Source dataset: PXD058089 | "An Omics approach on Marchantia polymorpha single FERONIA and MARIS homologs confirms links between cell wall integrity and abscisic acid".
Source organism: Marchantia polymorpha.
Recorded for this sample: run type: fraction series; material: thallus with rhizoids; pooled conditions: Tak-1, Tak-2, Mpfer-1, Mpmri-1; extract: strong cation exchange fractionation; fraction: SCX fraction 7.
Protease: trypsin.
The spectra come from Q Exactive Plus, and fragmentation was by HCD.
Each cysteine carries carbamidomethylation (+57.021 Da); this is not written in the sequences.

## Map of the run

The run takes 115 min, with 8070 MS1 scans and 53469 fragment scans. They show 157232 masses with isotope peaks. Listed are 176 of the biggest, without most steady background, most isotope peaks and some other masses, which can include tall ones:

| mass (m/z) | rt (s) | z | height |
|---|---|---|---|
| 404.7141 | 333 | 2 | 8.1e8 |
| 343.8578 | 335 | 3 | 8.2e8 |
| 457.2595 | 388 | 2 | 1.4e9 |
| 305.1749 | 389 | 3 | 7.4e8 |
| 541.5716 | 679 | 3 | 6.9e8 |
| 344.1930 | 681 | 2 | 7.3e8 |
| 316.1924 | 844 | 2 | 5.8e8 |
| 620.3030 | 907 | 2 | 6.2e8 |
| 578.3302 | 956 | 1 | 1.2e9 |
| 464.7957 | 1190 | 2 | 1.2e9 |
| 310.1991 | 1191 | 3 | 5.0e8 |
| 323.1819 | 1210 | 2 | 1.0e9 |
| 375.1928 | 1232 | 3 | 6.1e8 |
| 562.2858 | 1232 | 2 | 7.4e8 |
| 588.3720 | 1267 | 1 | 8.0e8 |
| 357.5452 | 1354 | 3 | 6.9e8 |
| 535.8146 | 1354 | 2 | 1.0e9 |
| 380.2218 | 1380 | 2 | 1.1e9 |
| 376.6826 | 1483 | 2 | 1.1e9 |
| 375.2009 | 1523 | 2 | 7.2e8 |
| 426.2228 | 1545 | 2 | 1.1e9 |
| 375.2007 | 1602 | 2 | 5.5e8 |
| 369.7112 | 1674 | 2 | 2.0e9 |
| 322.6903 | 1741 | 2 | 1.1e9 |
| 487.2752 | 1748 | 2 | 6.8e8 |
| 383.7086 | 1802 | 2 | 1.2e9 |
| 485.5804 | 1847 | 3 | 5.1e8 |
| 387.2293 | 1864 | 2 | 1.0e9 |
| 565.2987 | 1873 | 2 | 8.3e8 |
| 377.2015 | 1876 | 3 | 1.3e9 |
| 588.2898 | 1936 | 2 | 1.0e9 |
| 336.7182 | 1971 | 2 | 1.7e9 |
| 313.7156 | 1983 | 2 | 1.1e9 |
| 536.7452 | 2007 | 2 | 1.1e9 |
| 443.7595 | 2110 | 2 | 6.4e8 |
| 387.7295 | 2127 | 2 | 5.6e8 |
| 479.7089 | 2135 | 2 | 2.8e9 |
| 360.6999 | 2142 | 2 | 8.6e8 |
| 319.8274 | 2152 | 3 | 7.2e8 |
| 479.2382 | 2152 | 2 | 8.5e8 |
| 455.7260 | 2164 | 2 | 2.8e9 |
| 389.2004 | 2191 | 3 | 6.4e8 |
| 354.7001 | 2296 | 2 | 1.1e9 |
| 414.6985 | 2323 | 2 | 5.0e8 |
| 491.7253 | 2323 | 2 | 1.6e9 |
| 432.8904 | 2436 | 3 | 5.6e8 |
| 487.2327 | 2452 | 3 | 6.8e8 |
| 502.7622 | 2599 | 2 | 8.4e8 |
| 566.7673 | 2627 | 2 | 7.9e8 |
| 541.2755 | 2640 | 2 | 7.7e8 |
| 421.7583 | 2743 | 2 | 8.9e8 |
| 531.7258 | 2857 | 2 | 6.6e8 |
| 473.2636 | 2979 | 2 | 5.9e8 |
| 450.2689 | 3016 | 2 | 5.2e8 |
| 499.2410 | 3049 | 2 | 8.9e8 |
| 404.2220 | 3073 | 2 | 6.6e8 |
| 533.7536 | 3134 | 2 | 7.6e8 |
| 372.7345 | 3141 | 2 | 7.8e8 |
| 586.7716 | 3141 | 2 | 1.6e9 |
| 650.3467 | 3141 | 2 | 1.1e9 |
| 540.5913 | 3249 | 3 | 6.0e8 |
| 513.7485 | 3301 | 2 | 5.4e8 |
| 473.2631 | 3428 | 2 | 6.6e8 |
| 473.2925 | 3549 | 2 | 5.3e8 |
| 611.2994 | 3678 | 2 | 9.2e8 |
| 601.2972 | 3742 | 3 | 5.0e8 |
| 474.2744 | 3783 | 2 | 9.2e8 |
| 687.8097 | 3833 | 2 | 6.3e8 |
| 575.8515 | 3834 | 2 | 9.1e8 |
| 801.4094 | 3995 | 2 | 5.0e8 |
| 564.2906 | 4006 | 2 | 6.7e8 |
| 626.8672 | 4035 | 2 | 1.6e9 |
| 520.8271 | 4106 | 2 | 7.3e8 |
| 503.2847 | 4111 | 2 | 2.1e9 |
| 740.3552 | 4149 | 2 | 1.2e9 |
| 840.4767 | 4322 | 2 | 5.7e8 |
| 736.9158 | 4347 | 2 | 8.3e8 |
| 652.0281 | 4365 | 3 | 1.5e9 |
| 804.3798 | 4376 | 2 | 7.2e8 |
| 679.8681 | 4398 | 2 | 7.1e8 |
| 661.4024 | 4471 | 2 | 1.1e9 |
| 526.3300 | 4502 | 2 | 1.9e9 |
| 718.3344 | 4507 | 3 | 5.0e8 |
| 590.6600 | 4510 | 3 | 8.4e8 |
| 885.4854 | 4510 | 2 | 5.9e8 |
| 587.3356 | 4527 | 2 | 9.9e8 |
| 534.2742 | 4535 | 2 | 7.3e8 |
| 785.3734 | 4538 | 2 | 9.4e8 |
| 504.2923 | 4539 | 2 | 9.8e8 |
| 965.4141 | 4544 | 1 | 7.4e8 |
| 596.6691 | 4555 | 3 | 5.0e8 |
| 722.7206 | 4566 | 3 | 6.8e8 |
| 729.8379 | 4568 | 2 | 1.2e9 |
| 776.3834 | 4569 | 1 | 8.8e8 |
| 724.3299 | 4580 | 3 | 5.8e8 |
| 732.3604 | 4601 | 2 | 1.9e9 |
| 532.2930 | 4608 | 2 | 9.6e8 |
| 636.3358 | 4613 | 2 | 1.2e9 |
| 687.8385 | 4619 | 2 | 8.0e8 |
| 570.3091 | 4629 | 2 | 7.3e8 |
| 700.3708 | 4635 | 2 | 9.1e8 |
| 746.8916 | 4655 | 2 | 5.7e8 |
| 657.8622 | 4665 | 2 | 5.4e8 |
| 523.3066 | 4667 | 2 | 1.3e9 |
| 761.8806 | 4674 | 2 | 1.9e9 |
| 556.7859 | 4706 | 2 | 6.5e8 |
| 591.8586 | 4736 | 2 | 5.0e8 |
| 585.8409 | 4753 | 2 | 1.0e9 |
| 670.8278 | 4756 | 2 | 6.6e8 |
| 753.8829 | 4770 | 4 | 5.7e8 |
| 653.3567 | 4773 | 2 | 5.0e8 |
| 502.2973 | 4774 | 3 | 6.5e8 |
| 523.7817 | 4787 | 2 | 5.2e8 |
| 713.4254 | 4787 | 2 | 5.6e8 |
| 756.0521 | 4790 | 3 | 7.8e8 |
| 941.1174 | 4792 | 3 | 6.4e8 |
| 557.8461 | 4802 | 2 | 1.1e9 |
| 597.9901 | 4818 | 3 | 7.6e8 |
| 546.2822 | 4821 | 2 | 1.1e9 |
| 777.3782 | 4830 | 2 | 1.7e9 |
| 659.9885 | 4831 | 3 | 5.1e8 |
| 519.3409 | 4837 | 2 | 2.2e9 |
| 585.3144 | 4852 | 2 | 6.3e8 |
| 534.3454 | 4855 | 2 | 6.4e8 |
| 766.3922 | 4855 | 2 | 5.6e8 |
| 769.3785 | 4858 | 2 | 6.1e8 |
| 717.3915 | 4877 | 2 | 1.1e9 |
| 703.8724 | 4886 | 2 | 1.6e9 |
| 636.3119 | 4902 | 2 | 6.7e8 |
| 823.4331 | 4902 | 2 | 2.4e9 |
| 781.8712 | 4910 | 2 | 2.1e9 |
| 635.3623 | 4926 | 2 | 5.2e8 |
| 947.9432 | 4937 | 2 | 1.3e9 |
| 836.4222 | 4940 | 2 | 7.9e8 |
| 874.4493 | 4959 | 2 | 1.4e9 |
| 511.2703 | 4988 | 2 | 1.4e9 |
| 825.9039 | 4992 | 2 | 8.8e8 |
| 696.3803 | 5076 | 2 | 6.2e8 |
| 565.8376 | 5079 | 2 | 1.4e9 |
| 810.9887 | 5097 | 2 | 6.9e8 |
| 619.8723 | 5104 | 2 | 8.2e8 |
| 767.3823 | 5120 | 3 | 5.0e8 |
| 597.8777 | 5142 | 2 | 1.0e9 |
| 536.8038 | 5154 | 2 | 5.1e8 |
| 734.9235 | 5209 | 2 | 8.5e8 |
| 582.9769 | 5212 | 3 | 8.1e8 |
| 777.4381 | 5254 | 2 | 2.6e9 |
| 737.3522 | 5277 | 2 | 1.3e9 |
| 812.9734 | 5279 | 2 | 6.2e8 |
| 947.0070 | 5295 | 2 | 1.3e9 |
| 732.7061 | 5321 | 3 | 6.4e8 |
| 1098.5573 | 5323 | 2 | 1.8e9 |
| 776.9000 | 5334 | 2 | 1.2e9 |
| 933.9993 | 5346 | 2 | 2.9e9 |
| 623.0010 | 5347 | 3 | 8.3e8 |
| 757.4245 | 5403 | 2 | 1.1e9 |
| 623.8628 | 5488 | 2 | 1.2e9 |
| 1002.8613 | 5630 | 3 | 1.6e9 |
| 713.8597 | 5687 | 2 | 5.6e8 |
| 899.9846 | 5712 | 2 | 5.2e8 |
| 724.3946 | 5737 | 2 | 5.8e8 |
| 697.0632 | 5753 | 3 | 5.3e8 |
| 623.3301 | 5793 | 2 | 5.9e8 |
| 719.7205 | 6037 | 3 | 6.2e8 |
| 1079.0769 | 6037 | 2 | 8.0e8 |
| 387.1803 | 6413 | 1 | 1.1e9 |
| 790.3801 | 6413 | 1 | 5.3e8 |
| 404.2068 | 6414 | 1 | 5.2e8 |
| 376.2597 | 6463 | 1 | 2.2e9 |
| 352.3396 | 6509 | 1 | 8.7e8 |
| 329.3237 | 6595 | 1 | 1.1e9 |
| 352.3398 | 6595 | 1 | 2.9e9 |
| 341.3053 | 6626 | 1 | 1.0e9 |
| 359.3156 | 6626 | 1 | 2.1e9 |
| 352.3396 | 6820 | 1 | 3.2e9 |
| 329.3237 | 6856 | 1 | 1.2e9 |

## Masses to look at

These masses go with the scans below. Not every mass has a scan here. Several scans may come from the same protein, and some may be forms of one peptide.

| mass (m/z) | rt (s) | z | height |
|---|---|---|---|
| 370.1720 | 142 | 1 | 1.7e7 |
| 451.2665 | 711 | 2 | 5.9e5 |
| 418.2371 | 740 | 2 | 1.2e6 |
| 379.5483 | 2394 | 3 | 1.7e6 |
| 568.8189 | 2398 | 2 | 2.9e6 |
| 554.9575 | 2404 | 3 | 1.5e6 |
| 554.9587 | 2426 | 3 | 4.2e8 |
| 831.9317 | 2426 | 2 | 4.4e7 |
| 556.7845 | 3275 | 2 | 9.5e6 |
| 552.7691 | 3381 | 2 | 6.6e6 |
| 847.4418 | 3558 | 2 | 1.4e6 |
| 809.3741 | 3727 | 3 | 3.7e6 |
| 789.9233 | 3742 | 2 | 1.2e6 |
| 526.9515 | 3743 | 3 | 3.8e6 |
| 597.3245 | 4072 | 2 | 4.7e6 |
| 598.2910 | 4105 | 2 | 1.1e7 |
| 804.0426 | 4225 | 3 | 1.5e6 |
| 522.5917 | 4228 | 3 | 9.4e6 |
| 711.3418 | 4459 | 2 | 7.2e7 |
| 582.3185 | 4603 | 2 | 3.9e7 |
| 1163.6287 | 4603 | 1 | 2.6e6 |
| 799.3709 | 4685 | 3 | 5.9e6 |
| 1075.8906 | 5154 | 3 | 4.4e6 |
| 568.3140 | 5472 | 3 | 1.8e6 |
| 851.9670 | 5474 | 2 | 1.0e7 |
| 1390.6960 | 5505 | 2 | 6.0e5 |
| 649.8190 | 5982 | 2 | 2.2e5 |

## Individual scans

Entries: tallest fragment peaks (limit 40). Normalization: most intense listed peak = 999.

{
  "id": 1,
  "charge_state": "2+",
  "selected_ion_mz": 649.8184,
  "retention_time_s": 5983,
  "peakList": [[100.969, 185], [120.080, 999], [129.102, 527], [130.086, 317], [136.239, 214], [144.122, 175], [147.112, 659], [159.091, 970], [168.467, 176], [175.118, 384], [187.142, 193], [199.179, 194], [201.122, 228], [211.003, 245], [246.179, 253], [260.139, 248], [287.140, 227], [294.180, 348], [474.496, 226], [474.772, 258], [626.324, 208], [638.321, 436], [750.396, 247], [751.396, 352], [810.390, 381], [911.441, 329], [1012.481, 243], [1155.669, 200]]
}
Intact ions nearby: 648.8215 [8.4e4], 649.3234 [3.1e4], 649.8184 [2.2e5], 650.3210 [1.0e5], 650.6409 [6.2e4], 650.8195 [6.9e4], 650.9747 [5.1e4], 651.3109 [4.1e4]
What each peak is: [(147.112, "y1 +K"), (294.180, "y2 +F"), (810.390, "y6"), (911.441, "y7 +T"), (1012.481, "y8 +T"), (287.140, "b2 +[Acetyl]-ML"), (129.102, "y1-H2O"), (130.086, "y1-NH3"), (120.080, "F immonium"), (159.091, "W immonium")]
Call: [Acetyl]-MLTTMQAWFK
Posterior probability: 0.90
From: Vesicle transport protein (AXG93_2852s1120, A0A176WL87)

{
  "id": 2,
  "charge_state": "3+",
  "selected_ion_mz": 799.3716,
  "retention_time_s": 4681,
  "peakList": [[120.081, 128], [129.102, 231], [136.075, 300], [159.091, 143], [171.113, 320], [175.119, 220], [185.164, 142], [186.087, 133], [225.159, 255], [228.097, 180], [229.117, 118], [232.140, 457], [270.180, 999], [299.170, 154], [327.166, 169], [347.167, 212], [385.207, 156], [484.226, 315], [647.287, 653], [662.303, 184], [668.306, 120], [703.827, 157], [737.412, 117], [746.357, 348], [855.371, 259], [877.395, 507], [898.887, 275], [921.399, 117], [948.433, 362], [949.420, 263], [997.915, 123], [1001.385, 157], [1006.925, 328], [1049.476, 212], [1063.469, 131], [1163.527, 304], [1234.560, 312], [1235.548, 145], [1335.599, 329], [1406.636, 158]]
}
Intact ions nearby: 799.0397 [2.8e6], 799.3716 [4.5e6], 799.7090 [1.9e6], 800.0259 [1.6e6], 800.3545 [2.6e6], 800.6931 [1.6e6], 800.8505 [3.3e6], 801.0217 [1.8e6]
What each peak is: [(175.119, "y1 +R"), (232.140, "y2 +G"), (347.167, "y3 +D"), (484.226, "y4 +H"), (647.287, "y5 +Y"), (746.357, "y6 +V"), (877.395, "y7 +M"), (948.433, "y8 +A"), (1049.476, "y9 +T"), (1163.527, "y10 +N"), (1234.560, "y11 +A"), (1335.599, "y12 +T"), (668.306, "y12^2"), (1406.636, "y13 +A"), (703.827, "y13^2"), (855.371, "y16^2 +N[Deamidated]GM"), (898.887, "y17^2 +S"), (1006.925, "y19^2 +DT"), (1063.469, "y20^2 +L"), (171.113, "b2 +LG"), (270.180, "b3 +V"), (997.915, "y19-H2O^2"), (186.087, "internal AN"), (229.117, "internal LD"), (385.207, "internal GVLD"), (136.075, "Y immonium")]
Call: LGVLDTSN[Deamidated]GMATANTAMVYHDGR as its M+1 isotope
Posterior probability: 0.90
From: carotenoid 9,10-dioxygenase (AXG93_4875s1080, A0A176WMU8)

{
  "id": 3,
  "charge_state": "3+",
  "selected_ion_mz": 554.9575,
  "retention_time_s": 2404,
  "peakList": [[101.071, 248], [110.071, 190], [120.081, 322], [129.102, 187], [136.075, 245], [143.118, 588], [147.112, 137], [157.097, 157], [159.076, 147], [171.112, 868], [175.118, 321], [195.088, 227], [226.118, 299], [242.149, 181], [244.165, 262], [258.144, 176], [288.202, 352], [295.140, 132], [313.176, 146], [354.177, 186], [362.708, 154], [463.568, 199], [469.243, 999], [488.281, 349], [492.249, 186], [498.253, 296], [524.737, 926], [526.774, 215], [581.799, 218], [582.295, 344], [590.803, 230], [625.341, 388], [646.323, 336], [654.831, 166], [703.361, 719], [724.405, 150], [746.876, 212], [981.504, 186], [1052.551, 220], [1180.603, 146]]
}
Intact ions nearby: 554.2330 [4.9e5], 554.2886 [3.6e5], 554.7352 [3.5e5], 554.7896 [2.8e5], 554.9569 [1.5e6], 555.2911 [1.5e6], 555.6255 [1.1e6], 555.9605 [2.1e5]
What each peak is: [(175.118, "y1 +R"), (288.202, "y2 +I"), (488.281, "y4 +AE"), (625.341, "y5 +H"), (313.176, "y5^2"), (724.405, "y6 +V"), (362.708, "y6^2"), (981.504, "y8 +QE"), (1052.551, "y9 +A"), (526.774, "y9^2"), (1180.603, "y10 +Q"), (590.803, "y10^2"), (654.831, "y11^2 +Q"), (703.361, "y12^2 +P"), (469.243, "y12^3"), (746.876, "y13^2 +S"), (498.253, "y13^3"), (171.112, "b2 +VA"), (258.144, "b3 +S"), (581.799, "y10-H2O^2"), (582.295, "y10-NH3^2"), (646.323, "y11-NH3^2"), (143.118, "a2"), (159.076, "internal AS"), (226.118, "internal PQ"), (354.177, "internal PQQ"), (101.071, "Q immonium"), (110.071, "H immonium")]
Call: VASPQQAQEVHAEIR
Posterior probability: 0.99
From: Triosephosphate isomerase (AXG93_1467s1070, A0A176WM57)

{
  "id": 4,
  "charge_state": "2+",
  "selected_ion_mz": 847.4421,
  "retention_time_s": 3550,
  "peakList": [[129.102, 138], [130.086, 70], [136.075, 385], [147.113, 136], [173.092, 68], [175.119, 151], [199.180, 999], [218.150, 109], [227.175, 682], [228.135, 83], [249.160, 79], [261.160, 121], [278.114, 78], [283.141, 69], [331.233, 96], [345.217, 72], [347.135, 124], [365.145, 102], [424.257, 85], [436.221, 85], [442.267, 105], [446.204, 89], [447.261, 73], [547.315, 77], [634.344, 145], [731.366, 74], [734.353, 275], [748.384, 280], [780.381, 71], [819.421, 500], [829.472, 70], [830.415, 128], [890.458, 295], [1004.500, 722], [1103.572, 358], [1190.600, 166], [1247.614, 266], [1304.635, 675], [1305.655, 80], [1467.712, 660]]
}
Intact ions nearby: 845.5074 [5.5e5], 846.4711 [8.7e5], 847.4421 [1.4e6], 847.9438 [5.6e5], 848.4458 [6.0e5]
What each peak is: [(147.113, "y1 +K"), (218.150, "y2 +A"), (331.233, "y3 +L"), (547.315, "y5 +SE"), (634.344, "y6 +S"), (748.384, "y7 +N"), (819.421, "y8 +A"), (890.458, "y9 +A"), (1004.500, "y10 +N"), (1103.572, "y11 +V"), (1190.600, "y12 +S"), (1247.614, "y13 +G"), (1304.635, "y14 +G"), (1467.712, "y15 +Y"), (734.353, "y15^2"), (227.175, "b2 +II"), (447.261, "b4 +YG"), (129.102, "y1-H2O"), (130.086, "y1-NH3"), (442.267, "y4-H2O"), (731.366, "y7-NH3"), (199.180, "a2"), (278.114, "internal YGG"), (365.145, "internal YGGS"), (136.075, "Y immonium")]
Call: IIYGGSVNAANSSELAK
Posterior probability: 0.99
From: Triosephosphate isomerase (AXG93_1467s1070, A0A176WM57)

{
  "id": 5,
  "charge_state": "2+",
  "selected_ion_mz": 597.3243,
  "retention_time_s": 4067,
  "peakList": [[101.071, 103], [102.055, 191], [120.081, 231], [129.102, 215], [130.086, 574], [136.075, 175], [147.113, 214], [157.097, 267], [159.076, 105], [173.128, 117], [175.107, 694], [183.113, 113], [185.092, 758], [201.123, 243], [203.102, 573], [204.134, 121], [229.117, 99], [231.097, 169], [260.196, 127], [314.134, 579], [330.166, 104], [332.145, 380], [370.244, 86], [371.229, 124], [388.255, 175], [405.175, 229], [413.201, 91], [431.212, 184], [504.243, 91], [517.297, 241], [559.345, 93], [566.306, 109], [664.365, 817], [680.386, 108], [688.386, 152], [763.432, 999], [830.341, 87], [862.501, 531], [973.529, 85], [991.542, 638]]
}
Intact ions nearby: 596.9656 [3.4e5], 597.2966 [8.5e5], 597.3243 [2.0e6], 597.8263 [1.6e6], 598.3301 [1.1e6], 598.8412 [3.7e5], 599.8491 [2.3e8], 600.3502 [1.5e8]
What each peak is: [(147.113, "y1 +K"), (260.196, "y2 +L"), (388.255, "y3 +Q"), (517.297, "y4 +E"), (664.365, "y5 +F"), (763.432, "y6 +V"), (862.501, "y7 +V"), (991.542, "y8 +E"), (203.102, "b2 +TT"), (332.145, "b3 +E"), (431.212, "b4 +V"), (129.102, "y1-H2O"), (130.086, "y1-NH3"), (370.244, "y3-H2O"), (371.229, "y3-NH3"), (973.529, "y8-H2O"), (185.092, "b2-H2O"), (314.134, "b3-H2O"), (413.201, "b4-H2O"), (175.107, "a2"), (201.123, "internal EV-CO"), (229.117, "internal EV"), (231.097, "internal TE"), (330.166, "internal TEV"), (405.175, "internal FEQ"), (504.243, "internal VFEQ"), (101.071, "Q immonium"), (102.055, "E immonium"), (120.081, "F immonium")]
Call: TTEVVFEQLK
Posterior probability: 0.99
From: Triosephosphate isomerase (AXG93_1467s1070, A0A176WM57)

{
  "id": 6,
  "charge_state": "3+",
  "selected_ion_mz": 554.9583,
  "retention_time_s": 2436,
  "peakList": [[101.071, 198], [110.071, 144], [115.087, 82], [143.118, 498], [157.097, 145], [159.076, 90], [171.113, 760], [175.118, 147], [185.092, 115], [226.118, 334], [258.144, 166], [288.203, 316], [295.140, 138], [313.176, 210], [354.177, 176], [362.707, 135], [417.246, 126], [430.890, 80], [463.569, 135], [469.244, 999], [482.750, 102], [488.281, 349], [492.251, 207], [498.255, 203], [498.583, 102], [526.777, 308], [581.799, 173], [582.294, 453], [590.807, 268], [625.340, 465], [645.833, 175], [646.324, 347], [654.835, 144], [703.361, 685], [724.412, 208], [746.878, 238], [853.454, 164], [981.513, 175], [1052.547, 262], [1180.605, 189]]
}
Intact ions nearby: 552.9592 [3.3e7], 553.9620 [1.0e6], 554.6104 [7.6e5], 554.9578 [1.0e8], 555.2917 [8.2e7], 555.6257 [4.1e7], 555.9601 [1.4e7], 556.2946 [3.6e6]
Same precursor as scan 3. Shared peaks include that scan's y9^2, y10, y10^2, y11^2, y12^2, y12^3, y13^2 and y13^3.
What each peak is: [(175.118, "y1 +R"), (288.203, "y2 +I"), (417.246, "y3 +E"), (488.281, "y4 +A"), (625.340, "y5 +H"), (313.176, "y5^2"), (724.412, "y6 +V"), (362.707, "y6^2"), (853.454, "y7 +E"), (981.513, "y8 +Q"), (1052.547, "y9 +A"), (526.777, "y9^2"), (1180.605, "y10 +Q"), (590.807, "y10^2"), (654.835, "y11^2 +Q"), (703.361, "y12^2 +P"), (469.244, "y12^3"), (746.878, "y13^2 +S"), (498.255, "y13^3"), (171.113, "b2 +VA"), (258.144, "b3 +S"), (482.750, "y8-NH3^2"), (581.799, "y10-H2O^2"), (582.294, "y10-NH3^2"), (645.833, "y11-H2O^2"), (646.324, "y11-NH3^2"), (143.118, "a2"), (157.097, "internal SP-CO"), (159.076, "internal AS"), (185.092, "internal SP"), (226.118, "internal PQ"), (354.177, "internal PQQ"), (101.071, "Q immonium"), (110.071, "H immonium")]
Call: VASPQQAQEVHAEIR
Posterior probability: 0.99
From: Triosephosphate isomerase (AXG93_1467s1070, A0A176WM57)

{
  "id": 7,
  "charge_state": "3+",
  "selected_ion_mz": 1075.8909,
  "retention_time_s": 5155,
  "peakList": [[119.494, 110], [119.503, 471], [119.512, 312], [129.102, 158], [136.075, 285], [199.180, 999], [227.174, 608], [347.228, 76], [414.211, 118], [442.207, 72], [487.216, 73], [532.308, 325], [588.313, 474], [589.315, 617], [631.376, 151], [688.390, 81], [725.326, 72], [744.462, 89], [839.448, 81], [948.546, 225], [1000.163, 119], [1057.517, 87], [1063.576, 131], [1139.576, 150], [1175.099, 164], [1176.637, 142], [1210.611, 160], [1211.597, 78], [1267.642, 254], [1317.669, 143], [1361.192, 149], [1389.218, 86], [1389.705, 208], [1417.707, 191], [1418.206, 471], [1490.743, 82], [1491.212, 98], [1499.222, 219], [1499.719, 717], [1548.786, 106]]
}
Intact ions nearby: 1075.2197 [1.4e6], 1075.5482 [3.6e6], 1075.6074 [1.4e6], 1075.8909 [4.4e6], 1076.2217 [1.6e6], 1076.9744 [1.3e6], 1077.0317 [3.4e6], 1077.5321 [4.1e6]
What each peak is: [(347.228, "y3 +SLK"), (532.308, "y6 +GGA"), (631.376, "y7 +V"), (744.462, "y8 +L"), (948.546, "y10 +GF"), (1063.576, "y11 +D"), (1548.786, "y15"), (1139.576, "y22^2"), (1175.099, "y23^2 +A"), (1210.611, "y24^2 +A"), (1267.642, "y25^2 +N"), (1417.707, "y29^2"), (1499.222, "y30^2 +Y"), (227.174, "b2 +II"), (129.102, "y1-H2O"), (1490.743, "y30-NH3^2"), (199.180, "a2"), (136.075, "Y immonium"), (1418.206, "y29^2 iso1"), (1499.719, "y30^2 iso1")]
Call: IIYGGSVNAANSSELAKQEDIDGFLVGGASLK as its M+2 isotope
Posterior probability: 0.90
From: Triosephosphate isomerase (AXG93_1467s1070, A0A176WM57)

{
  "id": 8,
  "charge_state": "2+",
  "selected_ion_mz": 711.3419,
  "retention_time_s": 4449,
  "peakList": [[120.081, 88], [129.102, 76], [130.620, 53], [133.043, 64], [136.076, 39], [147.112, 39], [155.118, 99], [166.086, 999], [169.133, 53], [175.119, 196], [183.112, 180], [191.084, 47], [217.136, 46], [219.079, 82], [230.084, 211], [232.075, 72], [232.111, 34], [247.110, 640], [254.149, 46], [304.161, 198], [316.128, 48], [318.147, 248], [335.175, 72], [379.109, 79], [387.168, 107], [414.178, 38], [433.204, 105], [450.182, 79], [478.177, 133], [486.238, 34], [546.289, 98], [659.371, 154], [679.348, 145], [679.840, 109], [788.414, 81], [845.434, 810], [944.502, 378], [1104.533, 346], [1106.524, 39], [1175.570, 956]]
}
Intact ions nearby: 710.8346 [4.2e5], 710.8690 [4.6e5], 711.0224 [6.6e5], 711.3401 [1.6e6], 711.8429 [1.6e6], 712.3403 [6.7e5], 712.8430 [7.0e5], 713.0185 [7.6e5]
What each peak is: [(175.119, "y1 +R"), (304.161, "y2 +E"), (433.204, "y3 +E"), (546.289, "y4 +L"), (659.371, "y5 +L"), (788.414, "y6 +E"), (845.434, "y7 +G"), (944.502, "y8 +V"), (1104.533, "y9 +C"), (1175.570, "y10 +A"), (247.110, "b2 +VM[Oxidation]"), (318.147, "b3 +A"), (478.177, "b4 +C"), (183.112, "b2-CH4SO"), (254.149, "b3-CH4SO"), (414.178, "b4-CH4SO"), (450.182, "a4"), (191.084, "internal M[Oxidation]A-CO"), (219.079, "internal M[Oxidation]A"), (232.075, "internal AC"), (379.109, "internal M[Oxidation]AC"), (133.043, "C(cam) immonium")]
Call: VM[Oxidation]ACVGELLEER
Posterior probability: 0.99
From: Triosephosphate isomerase (AXG93_1467s1070, A0A176WM57)

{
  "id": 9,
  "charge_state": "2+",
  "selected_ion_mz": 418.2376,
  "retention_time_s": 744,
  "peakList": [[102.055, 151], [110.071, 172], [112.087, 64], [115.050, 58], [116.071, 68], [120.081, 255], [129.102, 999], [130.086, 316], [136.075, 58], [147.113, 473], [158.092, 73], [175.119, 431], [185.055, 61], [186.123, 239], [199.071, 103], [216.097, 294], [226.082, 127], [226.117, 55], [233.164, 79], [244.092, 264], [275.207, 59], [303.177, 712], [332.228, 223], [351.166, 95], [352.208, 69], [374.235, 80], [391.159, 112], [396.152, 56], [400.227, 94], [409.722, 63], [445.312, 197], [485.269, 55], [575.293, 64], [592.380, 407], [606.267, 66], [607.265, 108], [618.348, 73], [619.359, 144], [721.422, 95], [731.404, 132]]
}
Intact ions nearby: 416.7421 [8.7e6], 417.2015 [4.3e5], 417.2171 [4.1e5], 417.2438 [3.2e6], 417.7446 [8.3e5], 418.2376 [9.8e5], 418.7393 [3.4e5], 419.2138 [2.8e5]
What each peak is: [(147.113, "y1 +K"), (275.207, "y2 +K"), (332.228, "y3 +G"), (445.312, "y4 +I"), (592.380, "y5 +F"), (721.422, "y6 +E"), (244.092, "b2 +NE"), (391.159, "b3 +F"), (129.102, "y1-H2O"), (130.086, "y1-NH3"), (352.208, "y6-H2O^2"), (226.082, "b2-H2O"), (216.097, "a2"), (409.722, "parent-NH3^2"), (186.123, "internal GK"), (102.055, "E immonium"), (120.081, "F immonium")]
Call: NEFIGKK
Posterior probability: 0.98
From: Triosephosphate isomerase (AXG93_1467s1070, A0A176WM57)

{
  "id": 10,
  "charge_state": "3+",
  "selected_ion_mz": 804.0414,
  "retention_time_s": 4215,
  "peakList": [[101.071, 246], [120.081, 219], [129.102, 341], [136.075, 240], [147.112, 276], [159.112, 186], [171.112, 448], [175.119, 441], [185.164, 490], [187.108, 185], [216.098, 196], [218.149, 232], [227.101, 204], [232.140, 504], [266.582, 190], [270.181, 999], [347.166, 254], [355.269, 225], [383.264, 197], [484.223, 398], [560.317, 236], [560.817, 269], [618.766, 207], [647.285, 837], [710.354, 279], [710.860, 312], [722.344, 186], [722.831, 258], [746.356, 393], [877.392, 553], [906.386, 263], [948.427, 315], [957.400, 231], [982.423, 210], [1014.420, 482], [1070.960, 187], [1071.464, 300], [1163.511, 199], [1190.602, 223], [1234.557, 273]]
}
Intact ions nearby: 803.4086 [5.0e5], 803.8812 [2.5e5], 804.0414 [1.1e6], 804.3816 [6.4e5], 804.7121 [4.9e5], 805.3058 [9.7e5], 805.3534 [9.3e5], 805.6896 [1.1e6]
What each peak is: [(175.119, "y1 +R"), (232.140, "y2 +G"), (347.166, "y3 +D"), (484.223, "y4 +H"), (647.285, "y5 +Y"), (746.356, "y6 +V"), (877.392, "y7 +M"), (948.427, "y8 +A"), (1163.511, "y10 +NT"), (1234.557, "y11 +A"), (906.386, "y17^2"), (1014.420, "y19^2 +DT"), (1070.960, "y20^2 +L"), (171.112, "b2 +LG"), (270.181, "b3 +V"), (383.264, "b4 +L"), (982.423, "y19-CH4SO^2"), (355.269, "a4"), (216.098, "internal NT"), (136.075, "Y immonium"), (1071.464, "y20^2 iso1")]
Call: LGVLDTSNGM[Oxidation]ATANTAMVYHDGR
Posterior probability: 0.99
From: carotenoid 9,10-dioxygenase (AXG93_4875s1080, A0A176WMU8)

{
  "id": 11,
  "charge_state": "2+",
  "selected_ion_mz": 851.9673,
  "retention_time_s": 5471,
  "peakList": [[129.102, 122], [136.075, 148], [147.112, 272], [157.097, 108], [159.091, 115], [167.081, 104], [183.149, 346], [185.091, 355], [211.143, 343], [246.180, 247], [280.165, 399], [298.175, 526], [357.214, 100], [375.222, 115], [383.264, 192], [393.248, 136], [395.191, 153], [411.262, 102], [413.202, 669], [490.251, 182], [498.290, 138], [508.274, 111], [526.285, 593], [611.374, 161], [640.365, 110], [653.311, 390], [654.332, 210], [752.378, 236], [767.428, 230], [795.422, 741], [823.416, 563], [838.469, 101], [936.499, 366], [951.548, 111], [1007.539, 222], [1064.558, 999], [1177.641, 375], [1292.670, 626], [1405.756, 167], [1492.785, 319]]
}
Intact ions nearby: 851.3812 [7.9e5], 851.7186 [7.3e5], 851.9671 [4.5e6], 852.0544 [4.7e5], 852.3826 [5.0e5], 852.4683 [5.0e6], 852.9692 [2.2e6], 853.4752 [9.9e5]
What each peak is: [(147.112, "y1 +K"), (246.180, "y2 +V"), (375.222, "y3 +E"), (490.251, "y4 +D"), (653.311, "y5 +Y"), (752.378, "y6 +V"), (823.416, "y7 +A"), (936.499, "y8 +I"), (1007.539, "y9 +A"), (1064.558, "y10 +G"), (1177.641, "y11 +L"), (1292.670, "y12 +D"), (1405.756, "y13 +I"), (1492.785, "y14 +S"), (795.422, "y15^2 +P"), (211.143, "b2 +IP"), (298.175, "b3 +S"), (411.262, "b4 +I"), (526.285, "b5 +D"), (767.428, "b8 +LGA"), (951.548, "b10 +IA"), (129.102, "y1-H2O"), (357.214, "y3-H2O"), (280.165, "b3-H2O"), (393.248, "b4-H2O"), (508.274, "b5-H2O"), (183.149, "a2"), (383.264, "a4"), (498.290, "a5"), (157.097, "internal PS-CO"), (167.081, "internal PS-H2O"), (185.091, "internal PS"), (413.202, "internal PSID"), (136.075, "Y immonium")]
Call: IPSIDLGAIAVYDEVK
Posterior probability: 0.99
From: carotenoid 9,10-dioxygenase (AXG93_4875s1080, A0A176WMU8)

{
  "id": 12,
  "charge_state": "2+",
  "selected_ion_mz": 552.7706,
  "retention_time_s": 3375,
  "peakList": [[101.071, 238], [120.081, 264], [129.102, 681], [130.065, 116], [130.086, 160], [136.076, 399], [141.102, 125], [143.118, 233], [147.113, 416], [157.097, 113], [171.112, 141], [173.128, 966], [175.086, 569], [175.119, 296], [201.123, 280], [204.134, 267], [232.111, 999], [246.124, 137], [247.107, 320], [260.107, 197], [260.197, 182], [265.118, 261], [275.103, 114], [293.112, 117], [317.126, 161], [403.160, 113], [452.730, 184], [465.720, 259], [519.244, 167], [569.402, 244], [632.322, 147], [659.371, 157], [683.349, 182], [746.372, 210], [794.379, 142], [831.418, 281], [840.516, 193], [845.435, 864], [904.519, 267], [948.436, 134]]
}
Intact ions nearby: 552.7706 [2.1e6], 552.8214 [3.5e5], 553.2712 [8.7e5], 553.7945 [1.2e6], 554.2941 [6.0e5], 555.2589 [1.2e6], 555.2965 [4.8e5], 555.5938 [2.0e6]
Compared with scan 8, the neutral mass is about 317.14 Da lighter. Shared peaks include scan 8's y1, y5 and y7.
What each peak is: [(175.119, "y1 +R"), (659.371, "y5"), (845.435, "y7 +GE"), (260.107, "b2 +CV"), (317.126, "b3 +G"), (232.111, "a2")]
Call: CVGELLEER
Posterior probability: 0.95
From: Triosephosphate isomerase (AXG93_1467s1070, A0A176WM57)

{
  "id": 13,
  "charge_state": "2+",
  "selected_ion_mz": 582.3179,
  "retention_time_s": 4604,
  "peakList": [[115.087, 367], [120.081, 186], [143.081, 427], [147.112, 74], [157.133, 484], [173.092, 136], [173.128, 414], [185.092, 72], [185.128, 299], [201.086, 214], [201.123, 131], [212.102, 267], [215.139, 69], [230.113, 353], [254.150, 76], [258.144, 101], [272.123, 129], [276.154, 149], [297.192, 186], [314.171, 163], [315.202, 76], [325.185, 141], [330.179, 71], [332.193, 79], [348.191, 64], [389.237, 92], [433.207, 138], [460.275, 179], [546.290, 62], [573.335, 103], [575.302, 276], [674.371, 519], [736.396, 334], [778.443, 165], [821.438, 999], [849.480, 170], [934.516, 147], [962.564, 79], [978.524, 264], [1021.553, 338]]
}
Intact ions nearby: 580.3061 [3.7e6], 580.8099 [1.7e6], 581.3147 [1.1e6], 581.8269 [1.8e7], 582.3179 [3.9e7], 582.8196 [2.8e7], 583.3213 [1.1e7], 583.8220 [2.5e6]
What each peak is: [(147.112, "y1 +K"), (276.154, "y2 +E"), (389.237, "y3 +I"), (460.275, "y4 +A"), (575.302, "y5 +D"), (674.371, "y6 +V"), (821.438, "y7 +F"), (934.516, "y8 +L"), (1021.553, "y9 +S"), (143.081, "b2 +AA"), (230.113, "b3 +S"), (258.144, "y2-H2O"), (212.102, "b3-H2O"), (325.185, "b4-H2O"), (115.087, "a2"), (157.133, "internal AI-CO"), (173.128, "internal SL-CO"), (185.128, "internal AI"), (201.123, "internal SL"), (314.171, "internal AIE"), (330.179, "internal SLF-H2O"), (348.191, "internal SLF"), (433.207, "internal FVDA"), (120.081, "F immonium")]
Call: AASLFVDAIEK
Posterior probability: 0.99
From: carotenoid 9,10-dioxygenase (AXG93_4875s1080, A0A176WMU8)

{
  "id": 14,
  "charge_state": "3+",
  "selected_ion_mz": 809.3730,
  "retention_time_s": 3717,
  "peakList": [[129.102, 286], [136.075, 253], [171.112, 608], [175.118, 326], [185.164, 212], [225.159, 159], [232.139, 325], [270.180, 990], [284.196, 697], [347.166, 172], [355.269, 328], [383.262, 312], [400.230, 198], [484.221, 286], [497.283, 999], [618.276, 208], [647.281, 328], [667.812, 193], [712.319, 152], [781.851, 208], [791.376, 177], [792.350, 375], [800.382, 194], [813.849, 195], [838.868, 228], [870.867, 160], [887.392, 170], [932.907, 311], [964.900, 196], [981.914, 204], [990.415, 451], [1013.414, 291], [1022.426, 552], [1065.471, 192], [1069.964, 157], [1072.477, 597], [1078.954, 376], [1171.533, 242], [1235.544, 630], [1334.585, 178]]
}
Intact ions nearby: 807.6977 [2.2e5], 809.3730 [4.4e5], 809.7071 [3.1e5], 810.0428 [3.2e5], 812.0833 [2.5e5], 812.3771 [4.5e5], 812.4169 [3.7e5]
Against scan 10, this peptide measures about 15.99 Da heavier. Shared peaks include scan 10's b2, b3, b4, y1, y2, y3, y4 and y5. Shifted by that mass, divided by the ion's charge: that scan's y19^2 to 1022.426, y20^2 to 1078.954.
What each peak is: [(175.118, "y1 +R"), (232.139, "y2 +G"), (347.166, "y3 +D"), (484.221, "y4 +H"), (647.281, "y5 +Y"), (1065.471, "y9"), (813.849, "y15^2"), (870.867, "y16^2 +N"), (964.900, "y18^2 +TS"), (1022.426, "y19^2 +D"), (1078.954, "y20^2 +L"), (171.112, "b2 +LG"), (270.180, "b3 +V"), (383.262, "b4 +L"), (1334.585, "y12-NH3"), (781.851, "y15-CH4SO^2"), (838.868, "y16-CH4SO^2"), (932.907, "y18-CH4SO^2"), (1013.414, "y19-H2O^2"), (1069.964, "y20-H2O^2"), (355.269, "a4"), (136.075, "Y immonium")]
Call: LGVLDTSNGM[Oxidation]ATANTAM[Oxidation]VYHDGR
Posterior probability: 0.99
From: carotenoid 9,10-dioxygenase (AXG93_4875s1080, A0A176WMU8)
Probably co-isolated: VALVYGQM[Oxidation]NEPPGAR (2+), giving b3 284.196, y4 400.230, y5 497.283, y10 1072.477, y11 1235.544

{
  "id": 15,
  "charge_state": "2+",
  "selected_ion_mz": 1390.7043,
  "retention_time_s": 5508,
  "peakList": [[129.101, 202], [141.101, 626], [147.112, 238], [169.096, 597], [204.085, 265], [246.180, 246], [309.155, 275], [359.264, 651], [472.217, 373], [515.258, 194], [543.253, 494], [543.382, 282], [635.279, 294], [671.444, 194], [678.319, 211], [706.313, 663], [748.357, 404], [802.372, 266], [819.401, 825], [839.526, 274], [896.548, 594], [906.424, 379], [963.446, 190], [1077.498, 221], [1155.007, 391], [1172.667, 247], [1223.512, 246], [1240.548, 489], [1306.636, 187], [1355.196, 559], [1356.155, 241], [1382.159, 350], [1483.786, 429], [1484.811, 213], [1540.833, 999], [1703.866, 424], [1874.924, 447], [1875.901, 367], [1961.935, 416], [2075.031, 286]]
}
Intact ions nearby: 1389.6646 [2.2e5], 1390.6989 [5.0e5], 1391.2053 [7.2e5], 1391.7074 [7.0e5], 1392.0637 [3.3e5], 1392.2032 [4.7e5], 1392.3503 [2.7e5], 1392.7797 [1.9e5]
What each peak is: [(147.112, "y1 +K"), (246.180, "y2 +V"), (359.264, "y3 +L"), (543.382, "y5 +AI"), (671.444, "y6 +Q"), (839.526, "y8 +PA"), (896.548, "y9 +G"), (1172.667, "y11 +EF"), (1483.786, "y14 +PVD"), (1540.833, "y15 +G"), (1703.866, "y16 +Y"), (1874.924, "y18 +GN"), (2075.031, "y20 +LS"), (1306.636, "y24^2"), (1355.196, "y25^2 +P"), (169.096, "b2 +AP"), (543.253, "b5 +PNY"), (706.313, "b6 +Y"), (819.401, "b7 +L"), (906.424, "b8 +S"), (963.446, "b9 +G"), (1077.498, "b10 +N"), (1240.548, "b11 +Y"), (129.101, "y1-H2O"), (802.372, "b7-NH3"), (1223.512, "b11-NH3"), (141.101, "a2"), (515.258, "a5"), (678.319, "a6"), (1382.159, "parent-NH3^2"), (309.155, "internal PPN"), (472.217, "internal PPNY"), (635.279, "internal PPNYY"), (748.357, "internal PPNYYL")]
Call: APPNYYLSGNYGPVDEFGPAQAILVK
Posterior probability: 0.99
From: carotenoid 9,10-dioxygenase (AXG93_4875s1080, A0A176WMU8)

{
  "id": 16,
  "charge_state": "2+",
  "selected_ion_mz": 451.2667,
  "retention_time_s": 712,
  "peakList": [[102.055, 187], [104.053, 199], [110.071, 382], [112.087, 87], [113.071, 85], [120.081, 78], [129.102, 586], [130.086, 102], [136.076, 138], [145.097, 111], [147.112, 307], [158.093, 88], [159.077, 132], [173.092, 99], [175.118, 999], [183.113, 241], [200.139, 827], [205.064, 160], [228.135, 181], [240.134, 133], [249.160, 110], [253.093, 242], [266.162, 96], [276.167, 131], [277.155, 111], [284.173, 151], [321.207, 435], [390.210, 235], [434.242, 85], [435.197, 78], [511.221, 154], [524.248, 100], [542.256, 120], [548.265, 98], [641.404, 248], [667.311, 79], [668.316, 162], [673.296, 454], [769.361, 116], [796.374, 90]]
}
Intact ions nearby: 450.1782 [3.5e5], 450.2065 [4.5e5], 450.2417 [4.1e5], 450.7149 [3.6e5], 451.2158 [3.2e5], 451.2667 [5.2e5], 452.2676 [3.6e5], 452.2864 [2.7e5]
What each peak is: -
Call: none found

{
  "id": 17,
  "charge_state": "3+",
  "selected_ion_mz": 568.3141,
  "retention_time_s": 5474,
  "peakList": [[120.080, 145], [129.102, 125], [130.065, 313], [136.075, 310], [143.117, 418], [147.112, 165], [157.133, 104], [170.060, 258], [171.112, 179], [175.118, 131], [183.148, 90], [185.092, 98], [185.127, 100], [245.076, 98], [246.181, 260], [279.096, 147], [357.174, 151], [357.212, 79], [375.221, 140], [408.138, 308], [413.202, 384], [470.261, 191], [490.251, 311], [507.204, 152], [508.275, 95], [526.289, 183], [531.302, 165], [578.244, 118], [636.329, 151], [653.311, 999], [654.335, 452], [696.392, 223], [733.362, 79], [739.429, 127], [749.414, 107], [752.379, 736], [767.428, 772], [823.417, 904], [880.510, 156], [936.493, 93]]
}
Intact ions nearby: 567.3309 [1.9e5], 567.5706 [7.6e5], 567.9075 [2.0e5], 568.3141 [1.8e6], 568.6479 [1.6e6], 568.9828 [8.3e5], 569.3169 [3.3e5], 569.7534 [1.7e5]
Same neutral mass as scan 11, in a different charge state and at about the same time. The peaks in common include scan 11's y1, y2, y3, y4, y5, y6, y7 and y8.
What each peak is: [(147.112, "y1 +K"), (246.181, "y2 +V"), (375.221, "y3 +E"), (490.251, "y4 +D"), (653.311, "y5 +Y"), (752.379, "y6 +V"), (823.417, "y7 +A"), (936.493, "y8 +I"), (526.289, "b5"), (696.392, "b7 +LG"), (767.428, "b8 +A"), (880.510, "b9 +I"), (129.102, "y1-H2O"), (357.212, "y3-H2O"), (508.275, "b5-H2O"), (749.414, "b8-H2O"), (183.148, "a2"), (739.429, "a8"), (143.117, "internal LG-CO"), (157.133, "internal AI-CO"), (171.112, "internal LG"), (185.092, "internal PS"), (185.127, "internal AI"), (245.076, "internal DE"), (279.096, "internal YD"), (357.174, "internal DLGA"), (408.138, "internal YDE"), (413.202, "internal PSID"), (507.204, "internal VYDE"), (136.075, "Y immonium")]
Call: IPSIDLGAIAVYDEVK
Posterior probability: 0.99
From: carotenoid 9,10-dioxygenase (AXG93_4875s1080, A0A176WMU8)

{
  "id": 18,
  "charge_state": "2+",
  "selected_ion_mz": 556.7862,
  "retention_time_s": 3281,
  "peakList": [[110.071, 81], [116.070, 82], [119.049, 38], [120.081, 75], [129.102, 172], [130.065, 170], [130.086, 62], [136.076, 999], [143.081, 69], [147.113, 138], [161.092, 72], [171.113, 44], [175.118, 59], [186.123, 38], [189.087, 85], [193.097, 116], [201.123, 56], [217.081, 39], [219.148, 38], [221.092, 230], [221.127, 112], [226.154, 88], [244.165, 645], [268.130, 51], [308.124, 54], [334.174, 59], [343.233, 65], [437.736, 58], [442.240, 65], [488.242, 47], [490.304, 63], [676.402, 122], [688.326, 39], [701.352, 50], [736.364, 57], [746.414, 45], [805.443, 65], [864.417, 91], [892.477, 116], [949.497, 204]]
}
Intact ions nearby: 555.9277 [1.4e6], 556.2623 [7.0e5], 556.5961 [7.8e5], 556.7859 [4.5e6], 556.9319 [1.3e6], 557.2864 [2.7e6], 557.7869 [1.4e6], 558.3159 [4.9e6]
What each peak is: [(147.113, "y1 +K"), (244.165, "y2 +P"), (343.233, "y3 +V"), (490.304, "y4 +F"), (676.402, "y6 +SV"), (805.443, "y7 +E"), (892.477, "y8 +S"), (949.497, "y9 +G"), (221.092, "b2 +YG"), (308.124, "b3 +S"), (129.102, "y1-H2O"), (130.086, "y1-NH3"), (226.154, "y2-H2O"), (437.736, "y8-H2O^2"), (193.097, "a2"), (189.087, "internal SE-CO"), (217.081, "internal SE"), (334.174, "internal SVF"), (120.081, "F immonium"), (136.076, "Y immonium")]
Call: YGSESVFVPK
Posterior probability: 0.99
From: carotenoid 9,10-dioxygenase (AXG93_4875s1080, A0A176WMU8)

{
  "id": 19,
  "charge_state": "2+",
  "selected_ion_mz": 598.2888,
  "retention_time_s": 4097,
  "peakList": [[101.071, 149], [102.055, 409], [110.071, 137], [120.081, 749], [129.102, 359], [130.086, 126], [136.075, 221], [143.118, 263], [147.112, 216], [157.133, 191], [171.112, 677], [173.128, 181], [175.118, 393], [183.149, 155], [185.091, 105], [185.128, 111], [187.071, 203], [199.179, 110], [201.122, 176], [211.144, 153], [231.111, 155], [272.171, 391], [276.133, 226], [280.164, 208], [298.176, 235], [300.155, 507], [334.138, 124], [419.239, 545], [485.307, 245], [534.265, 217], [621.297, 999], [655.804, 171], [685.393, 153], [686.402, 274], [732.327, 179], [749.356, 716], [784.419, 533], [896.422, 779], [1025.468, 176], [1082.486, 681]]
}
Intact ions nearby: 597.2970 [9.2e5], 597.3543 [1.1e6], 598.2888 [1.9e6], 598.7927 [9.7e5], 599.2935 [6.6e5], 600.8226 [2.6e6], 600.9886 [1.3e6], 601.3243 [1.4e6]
What each peak is: [(175.118, "y1 +R"), (272.171, "y2 +P"), (419.239, "y3 +F"), (534.265, "y4 +D"), (621.297, "y5 +S"), (749.356, "y6 +Q"), (896.422, "y7 +F"), (1025.468, "y8 +E"), (1082.486, "y9 +G"), (171.112, "b2 +LG"), (300.155, "b3 +E"), (732.327, "y6-NH3"), (143.118, "a2"), (187.071, "internal GE"), (276.133, "internal FQ"), (334.138, "internal GEF"), (101.071, "Q immonium"), (102.055, "E immonium"), (120.081, "F immonium")]
Call: LGEFQSDFPR
Posterior probability: 0.99
From: carotenoid 9,10-dioxygenase (AXG93_4875s1080, A0A176WMU8)

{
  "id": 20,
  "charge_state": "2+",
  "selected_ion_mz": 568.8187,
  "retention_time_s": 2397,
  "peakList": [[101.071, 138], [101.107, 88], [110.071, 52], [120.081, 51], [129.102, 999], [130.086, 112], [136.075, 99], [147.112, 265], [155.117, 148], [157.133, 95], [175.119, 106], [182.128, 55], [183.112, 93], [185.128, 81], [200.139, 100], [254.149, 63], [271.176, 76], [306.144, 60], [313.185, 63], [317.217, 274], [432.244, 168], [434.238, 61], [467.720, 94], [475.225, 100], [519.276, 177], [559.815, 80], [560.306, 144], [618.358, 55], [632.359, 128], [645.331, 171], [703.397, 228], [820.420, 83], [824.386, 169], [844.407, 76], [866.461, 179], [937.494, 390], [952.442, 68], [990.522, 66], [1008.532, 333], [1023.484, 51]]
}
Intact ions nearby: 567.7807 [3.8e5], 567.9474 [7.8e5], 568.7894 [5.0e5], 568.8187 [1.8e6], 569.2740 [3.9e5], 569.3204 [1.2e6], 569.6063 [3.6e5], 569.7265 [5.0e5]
What each peak is: [(147.112, "y1 +K"), (317.217, "y3 +GL"), (432.244, "y4 +N[Deamidated]"), (519.276, "y5 +S"), (632.359, "y6 +L"), (703.397, "y7 +A"), (866.461, "y8 +Y"), (937.494, "y9 +A"), (1008.532, "y10 +A"), (200.139, "b2 +KA"), (271.176, "b3 +A"), (434.238, "b4 +Y"), (618.358, "b6 +AL"), (820.420, "b8 +SN[Deamidated]"), (990.522, "b10 +GL"), (129.102, "y1-H2O"), (130.086, "y1-NH3"), (182.128, "b2-H2O"), (183.112, "b2-NH3"), (254.149, "b3-NH3"), (101.107, "a1"), (559.815, "parent-H2O^2"), (560.306, "parent-NH3^2"), (157.133, "internal AL-CO"), (185.128, "internal AL"), (306.144, "internal AAY"), (136.075, "Y immonium")]
Call: KAAYALSN[Deamidated]GLK
Posterior probability: 0.99
From: Triosephosphate isomerase (AXG93_1467s1070, A0A176WM57)

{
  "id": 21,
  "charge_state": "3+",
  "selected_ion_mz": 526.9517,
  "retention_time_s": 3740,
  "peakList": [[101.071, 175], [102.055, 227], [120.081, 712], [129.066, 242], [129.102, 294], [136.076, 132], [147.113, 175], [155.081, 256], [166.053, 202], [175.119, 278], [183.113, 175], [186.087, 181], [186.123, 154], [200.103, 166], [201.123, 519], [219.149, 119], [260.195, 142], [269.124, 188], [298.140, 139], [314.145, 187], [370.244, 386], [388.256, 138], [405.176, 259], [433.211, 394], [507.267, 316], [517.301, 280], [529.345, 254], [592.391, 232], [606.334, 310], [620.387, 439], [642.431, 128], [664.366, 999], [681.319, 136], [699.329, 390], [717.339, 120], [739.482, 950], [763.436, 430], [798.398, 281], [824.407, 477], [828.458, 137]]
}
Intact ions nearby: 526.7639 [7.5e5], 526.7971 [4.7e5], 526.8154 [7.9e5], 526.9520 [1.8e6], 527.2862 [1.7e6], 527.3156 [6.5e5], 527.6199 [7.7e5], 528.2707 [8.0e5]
Compared with scan 5, this peptide measures about 385.20 Da heavier. The peaks in common include scan 5's y1, y2, y3, y4, y5 and y6. Shifted by that mass: that scan's b3 to 717.339 (b7 here).
What each peak is: [(147.113, "y1 +K"), (260.195, "y2 +L"), (388.256, "y3 +Q"), (517.301, "y4 +E"), (664.366, "y5 +F"), (763.436, "y6 +V"), (717.339, "b7"), (129.102, "y1-H2O"), (370.244, "y3-H2O"), (699.329, "b7-H2O"), (798.398, "b8-H2O"), (102.055, "a1"), (405.176, "internal FEQ"), (101.071, "Q immonium"), (120.081, "F immonium")]
Call: EAGKTTEVVFEQLK
Posterior probability: 0.99
From: Triosephosphate isomerase (AXG93_1467s1070, A0A176WM57)

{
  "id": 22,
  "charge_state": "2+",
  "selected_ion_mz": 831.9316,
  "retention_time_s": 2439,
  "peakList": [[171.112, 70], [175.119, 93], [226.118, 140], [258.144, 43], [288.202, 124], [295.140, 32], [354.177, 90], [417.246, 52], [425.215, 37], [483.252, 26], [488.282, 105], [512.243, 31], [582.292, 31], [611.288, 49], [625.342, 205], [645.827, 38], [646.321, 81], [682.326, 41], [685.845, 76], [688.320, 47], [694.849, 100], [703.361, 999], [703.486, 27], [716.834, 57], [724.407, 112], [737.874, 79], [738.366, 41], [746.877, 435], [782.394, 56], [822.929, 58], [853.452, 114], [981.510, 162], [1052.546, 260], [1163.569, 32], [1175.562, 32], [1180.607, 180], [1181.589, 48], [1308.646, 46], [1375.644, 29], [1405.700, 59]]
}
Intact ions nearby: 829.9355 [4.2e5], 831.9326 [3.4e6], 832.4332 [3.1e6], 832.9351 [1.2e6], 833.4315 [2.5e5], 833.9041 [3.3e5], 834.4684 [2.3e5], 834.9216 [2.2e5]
Same neutral mass as scan 3, at another charge. The peaks in common include that scan's y4, y5, y6, y8, y9, y10, y12^2 and y13^2.
What each peak is: [(175.119, "y1 +R"), (288.202, "y2 +I"), (417.246, "y3 +E"), (488.282, "y4 +A"), (625.342, "y5 +H"), (724.407, "y6 +V"), (853.452, "y7 +E"), (981.510, "y8 +Q"), (1052.546, "y9 +A"), (1180.607, "y10 +Q"), (1405.700, "y12 +PQ"), (703.361, "y12^2"), (746.877, "y13^2 +S"), (782.394, "y14^2 +A"), (171.112, "b2 +VA"), (258.144, "b3 +S"), (483.252, "b5 +PQ"), (1375.644, "b13"), (1163.569, "y10-NH3"), (582.292, "y10-NH3^2"), (645.827, "y11-H2O^2"), (646.321, "y11-NH3^2"), (694.849, "y12-NH3^2"), (737.874, "y13-H2O^2"), (738.366, "y13-NH3^2"), (822.929, "parent-H2O^2"), (226.118, "internal PQ"), (354.177, "internal PQQ"), (425.215, "internal PQQA")]
Call: VASPQQAQEVHAEIR
Posterior probability: 0.99
From: Triosephosphate isomerase (AXG93_1467s1070, A0A176WM57)

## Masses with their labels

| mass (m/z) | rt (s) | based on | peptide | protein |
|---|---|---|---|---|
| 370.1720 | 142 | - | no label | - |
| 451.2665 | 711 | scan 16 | no label | - |
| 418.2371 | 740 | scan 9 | NEFIGKK | Triosephosphate isomerase (A0A176WM57) |
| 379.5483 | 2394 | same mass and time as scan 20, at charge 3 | KAAYALSN[Deamidated]GLK | Triosephosphate isomerase (A0A176WM57) |
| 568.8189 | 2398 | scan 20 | KAAYALSN[Deamidated]GLK | Triosephosphate isomerase (A0A176WM57) |
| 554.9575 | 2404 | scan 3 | VASPQQAQEVHAEIR | Triosephosphate isomerase (A0A176WM57) |
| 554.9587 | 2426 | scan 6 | VASPQQAQEVHAEIR | Triosephosphate isomerase (A0A176WM57) |
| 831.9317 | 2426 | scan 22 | VASPQQAQEVHAEIR | Triosephosphate isomerase (A0A176WM57) |
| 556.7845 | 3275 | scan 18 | YGSESVFVPK | carotenoid 9,10-dioxygenase (A0A176WMU8) |
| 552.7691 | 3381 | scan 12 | CVGELLEER | Triosephosphate isomerase (A0A176WM57) |
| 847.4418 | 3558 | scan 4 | IIYGGSVNAANSSELAK | Triosephosphate isomerase (A0A176WM57) |
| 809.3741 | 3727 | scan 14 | LGVLDTSNGM[Oxidation]ATANTAM[Oxidation]VYHDGR | carotenoid 9,10-dioxygenase (A0A176WMU8) |
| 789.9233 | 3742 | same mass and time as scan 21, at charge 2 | EAGKTTEVVFEQLK | Triosephosphate isomerase (A0A176WM57) |
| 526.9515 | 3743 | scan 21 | EAGKTTEVVFEQLK | Triosephosphate isomerase (A0A176WM57) |
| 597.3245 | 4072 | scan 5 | TTEVVFEQLK | Triosephosphate isomerase (A0A176WM57) |
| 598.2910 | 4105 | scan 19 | LGEFQSDFPR | carotenoid 9,10-dioxygenase (A0A176WMU8) |
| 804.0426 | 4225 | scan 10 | LGVLDTSNGM[Oxidation]ATANTAMVYHDGR | carotenoid 9,10-dioxygenase (A0A176WMU8) |
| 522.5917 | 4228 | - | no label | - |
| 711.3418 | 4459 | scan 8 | VM[Oxidation]ACVGELLEER | Triosephosphate isomerase (A0A176WM57) |
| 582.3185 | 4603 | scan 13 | AASLFVDAIEK | carotenoid 9,10-dioxygenase (A0A176WMU8) |
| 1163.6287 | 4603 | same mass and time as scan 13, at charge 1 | AASLFVDAIEK | carotenoid 9,10-dioxygenase (A0A176WMU8) |
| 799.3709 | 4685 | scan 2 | LGVLDTSN[Deamidated]GMATANTAMVYHDGR as its M+1 isotope | carotenoid 9,10-dioxygenase (A0A176WMU8) |
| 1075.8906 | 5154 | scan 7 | IIYGGSVNAANSSELAKQEDIDGFLVGGASLK as its M+2 isotope | Triosephosphate isomerase (A0A176WM57) |
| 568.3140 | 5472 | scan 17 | IPSIDLGAIAVYDEVK | carotenoid 9,10-dioxygenase (A0A176WMU8) |
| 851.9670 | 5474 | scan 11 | IPSIDLGAIAVYDEVK | carotenoid 9,10-dioxygenase (A0A176WMU8) |
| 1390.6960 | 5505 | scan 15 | APPNYYLSGNYGPVDEFGPAQAILVK | carotenoid 9,10-dioxygenase (A0A176WMU8) |
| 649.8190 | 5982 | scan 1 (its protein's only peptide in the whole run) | [Acetyl]-MLTTMQAWFK | Vesicle transport protein (A0A176WL87) (rests on one peptide) |

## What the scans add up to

- Scans 2, 10, 11, 13, 14, 15, 17, 18 and 19: 6 peptides of carotenoid 9,10-dioxygenase (AXG93_4875s1080, A0A176WMU8). These scans cover residues 40-50, 61-86, 242-264, 437-452, 477-486 and 546-555 of its 638 residues.
- Scans 3, 4, 5, 6, 7, 8, 9, 12, 20, 21 and 22: 9 peptides of Triosephosphate isomerase (AXG93_1467s1070, A0A176WM57). These scans cover residues 204-246, 273-287 and 304-335 of its 353 residues.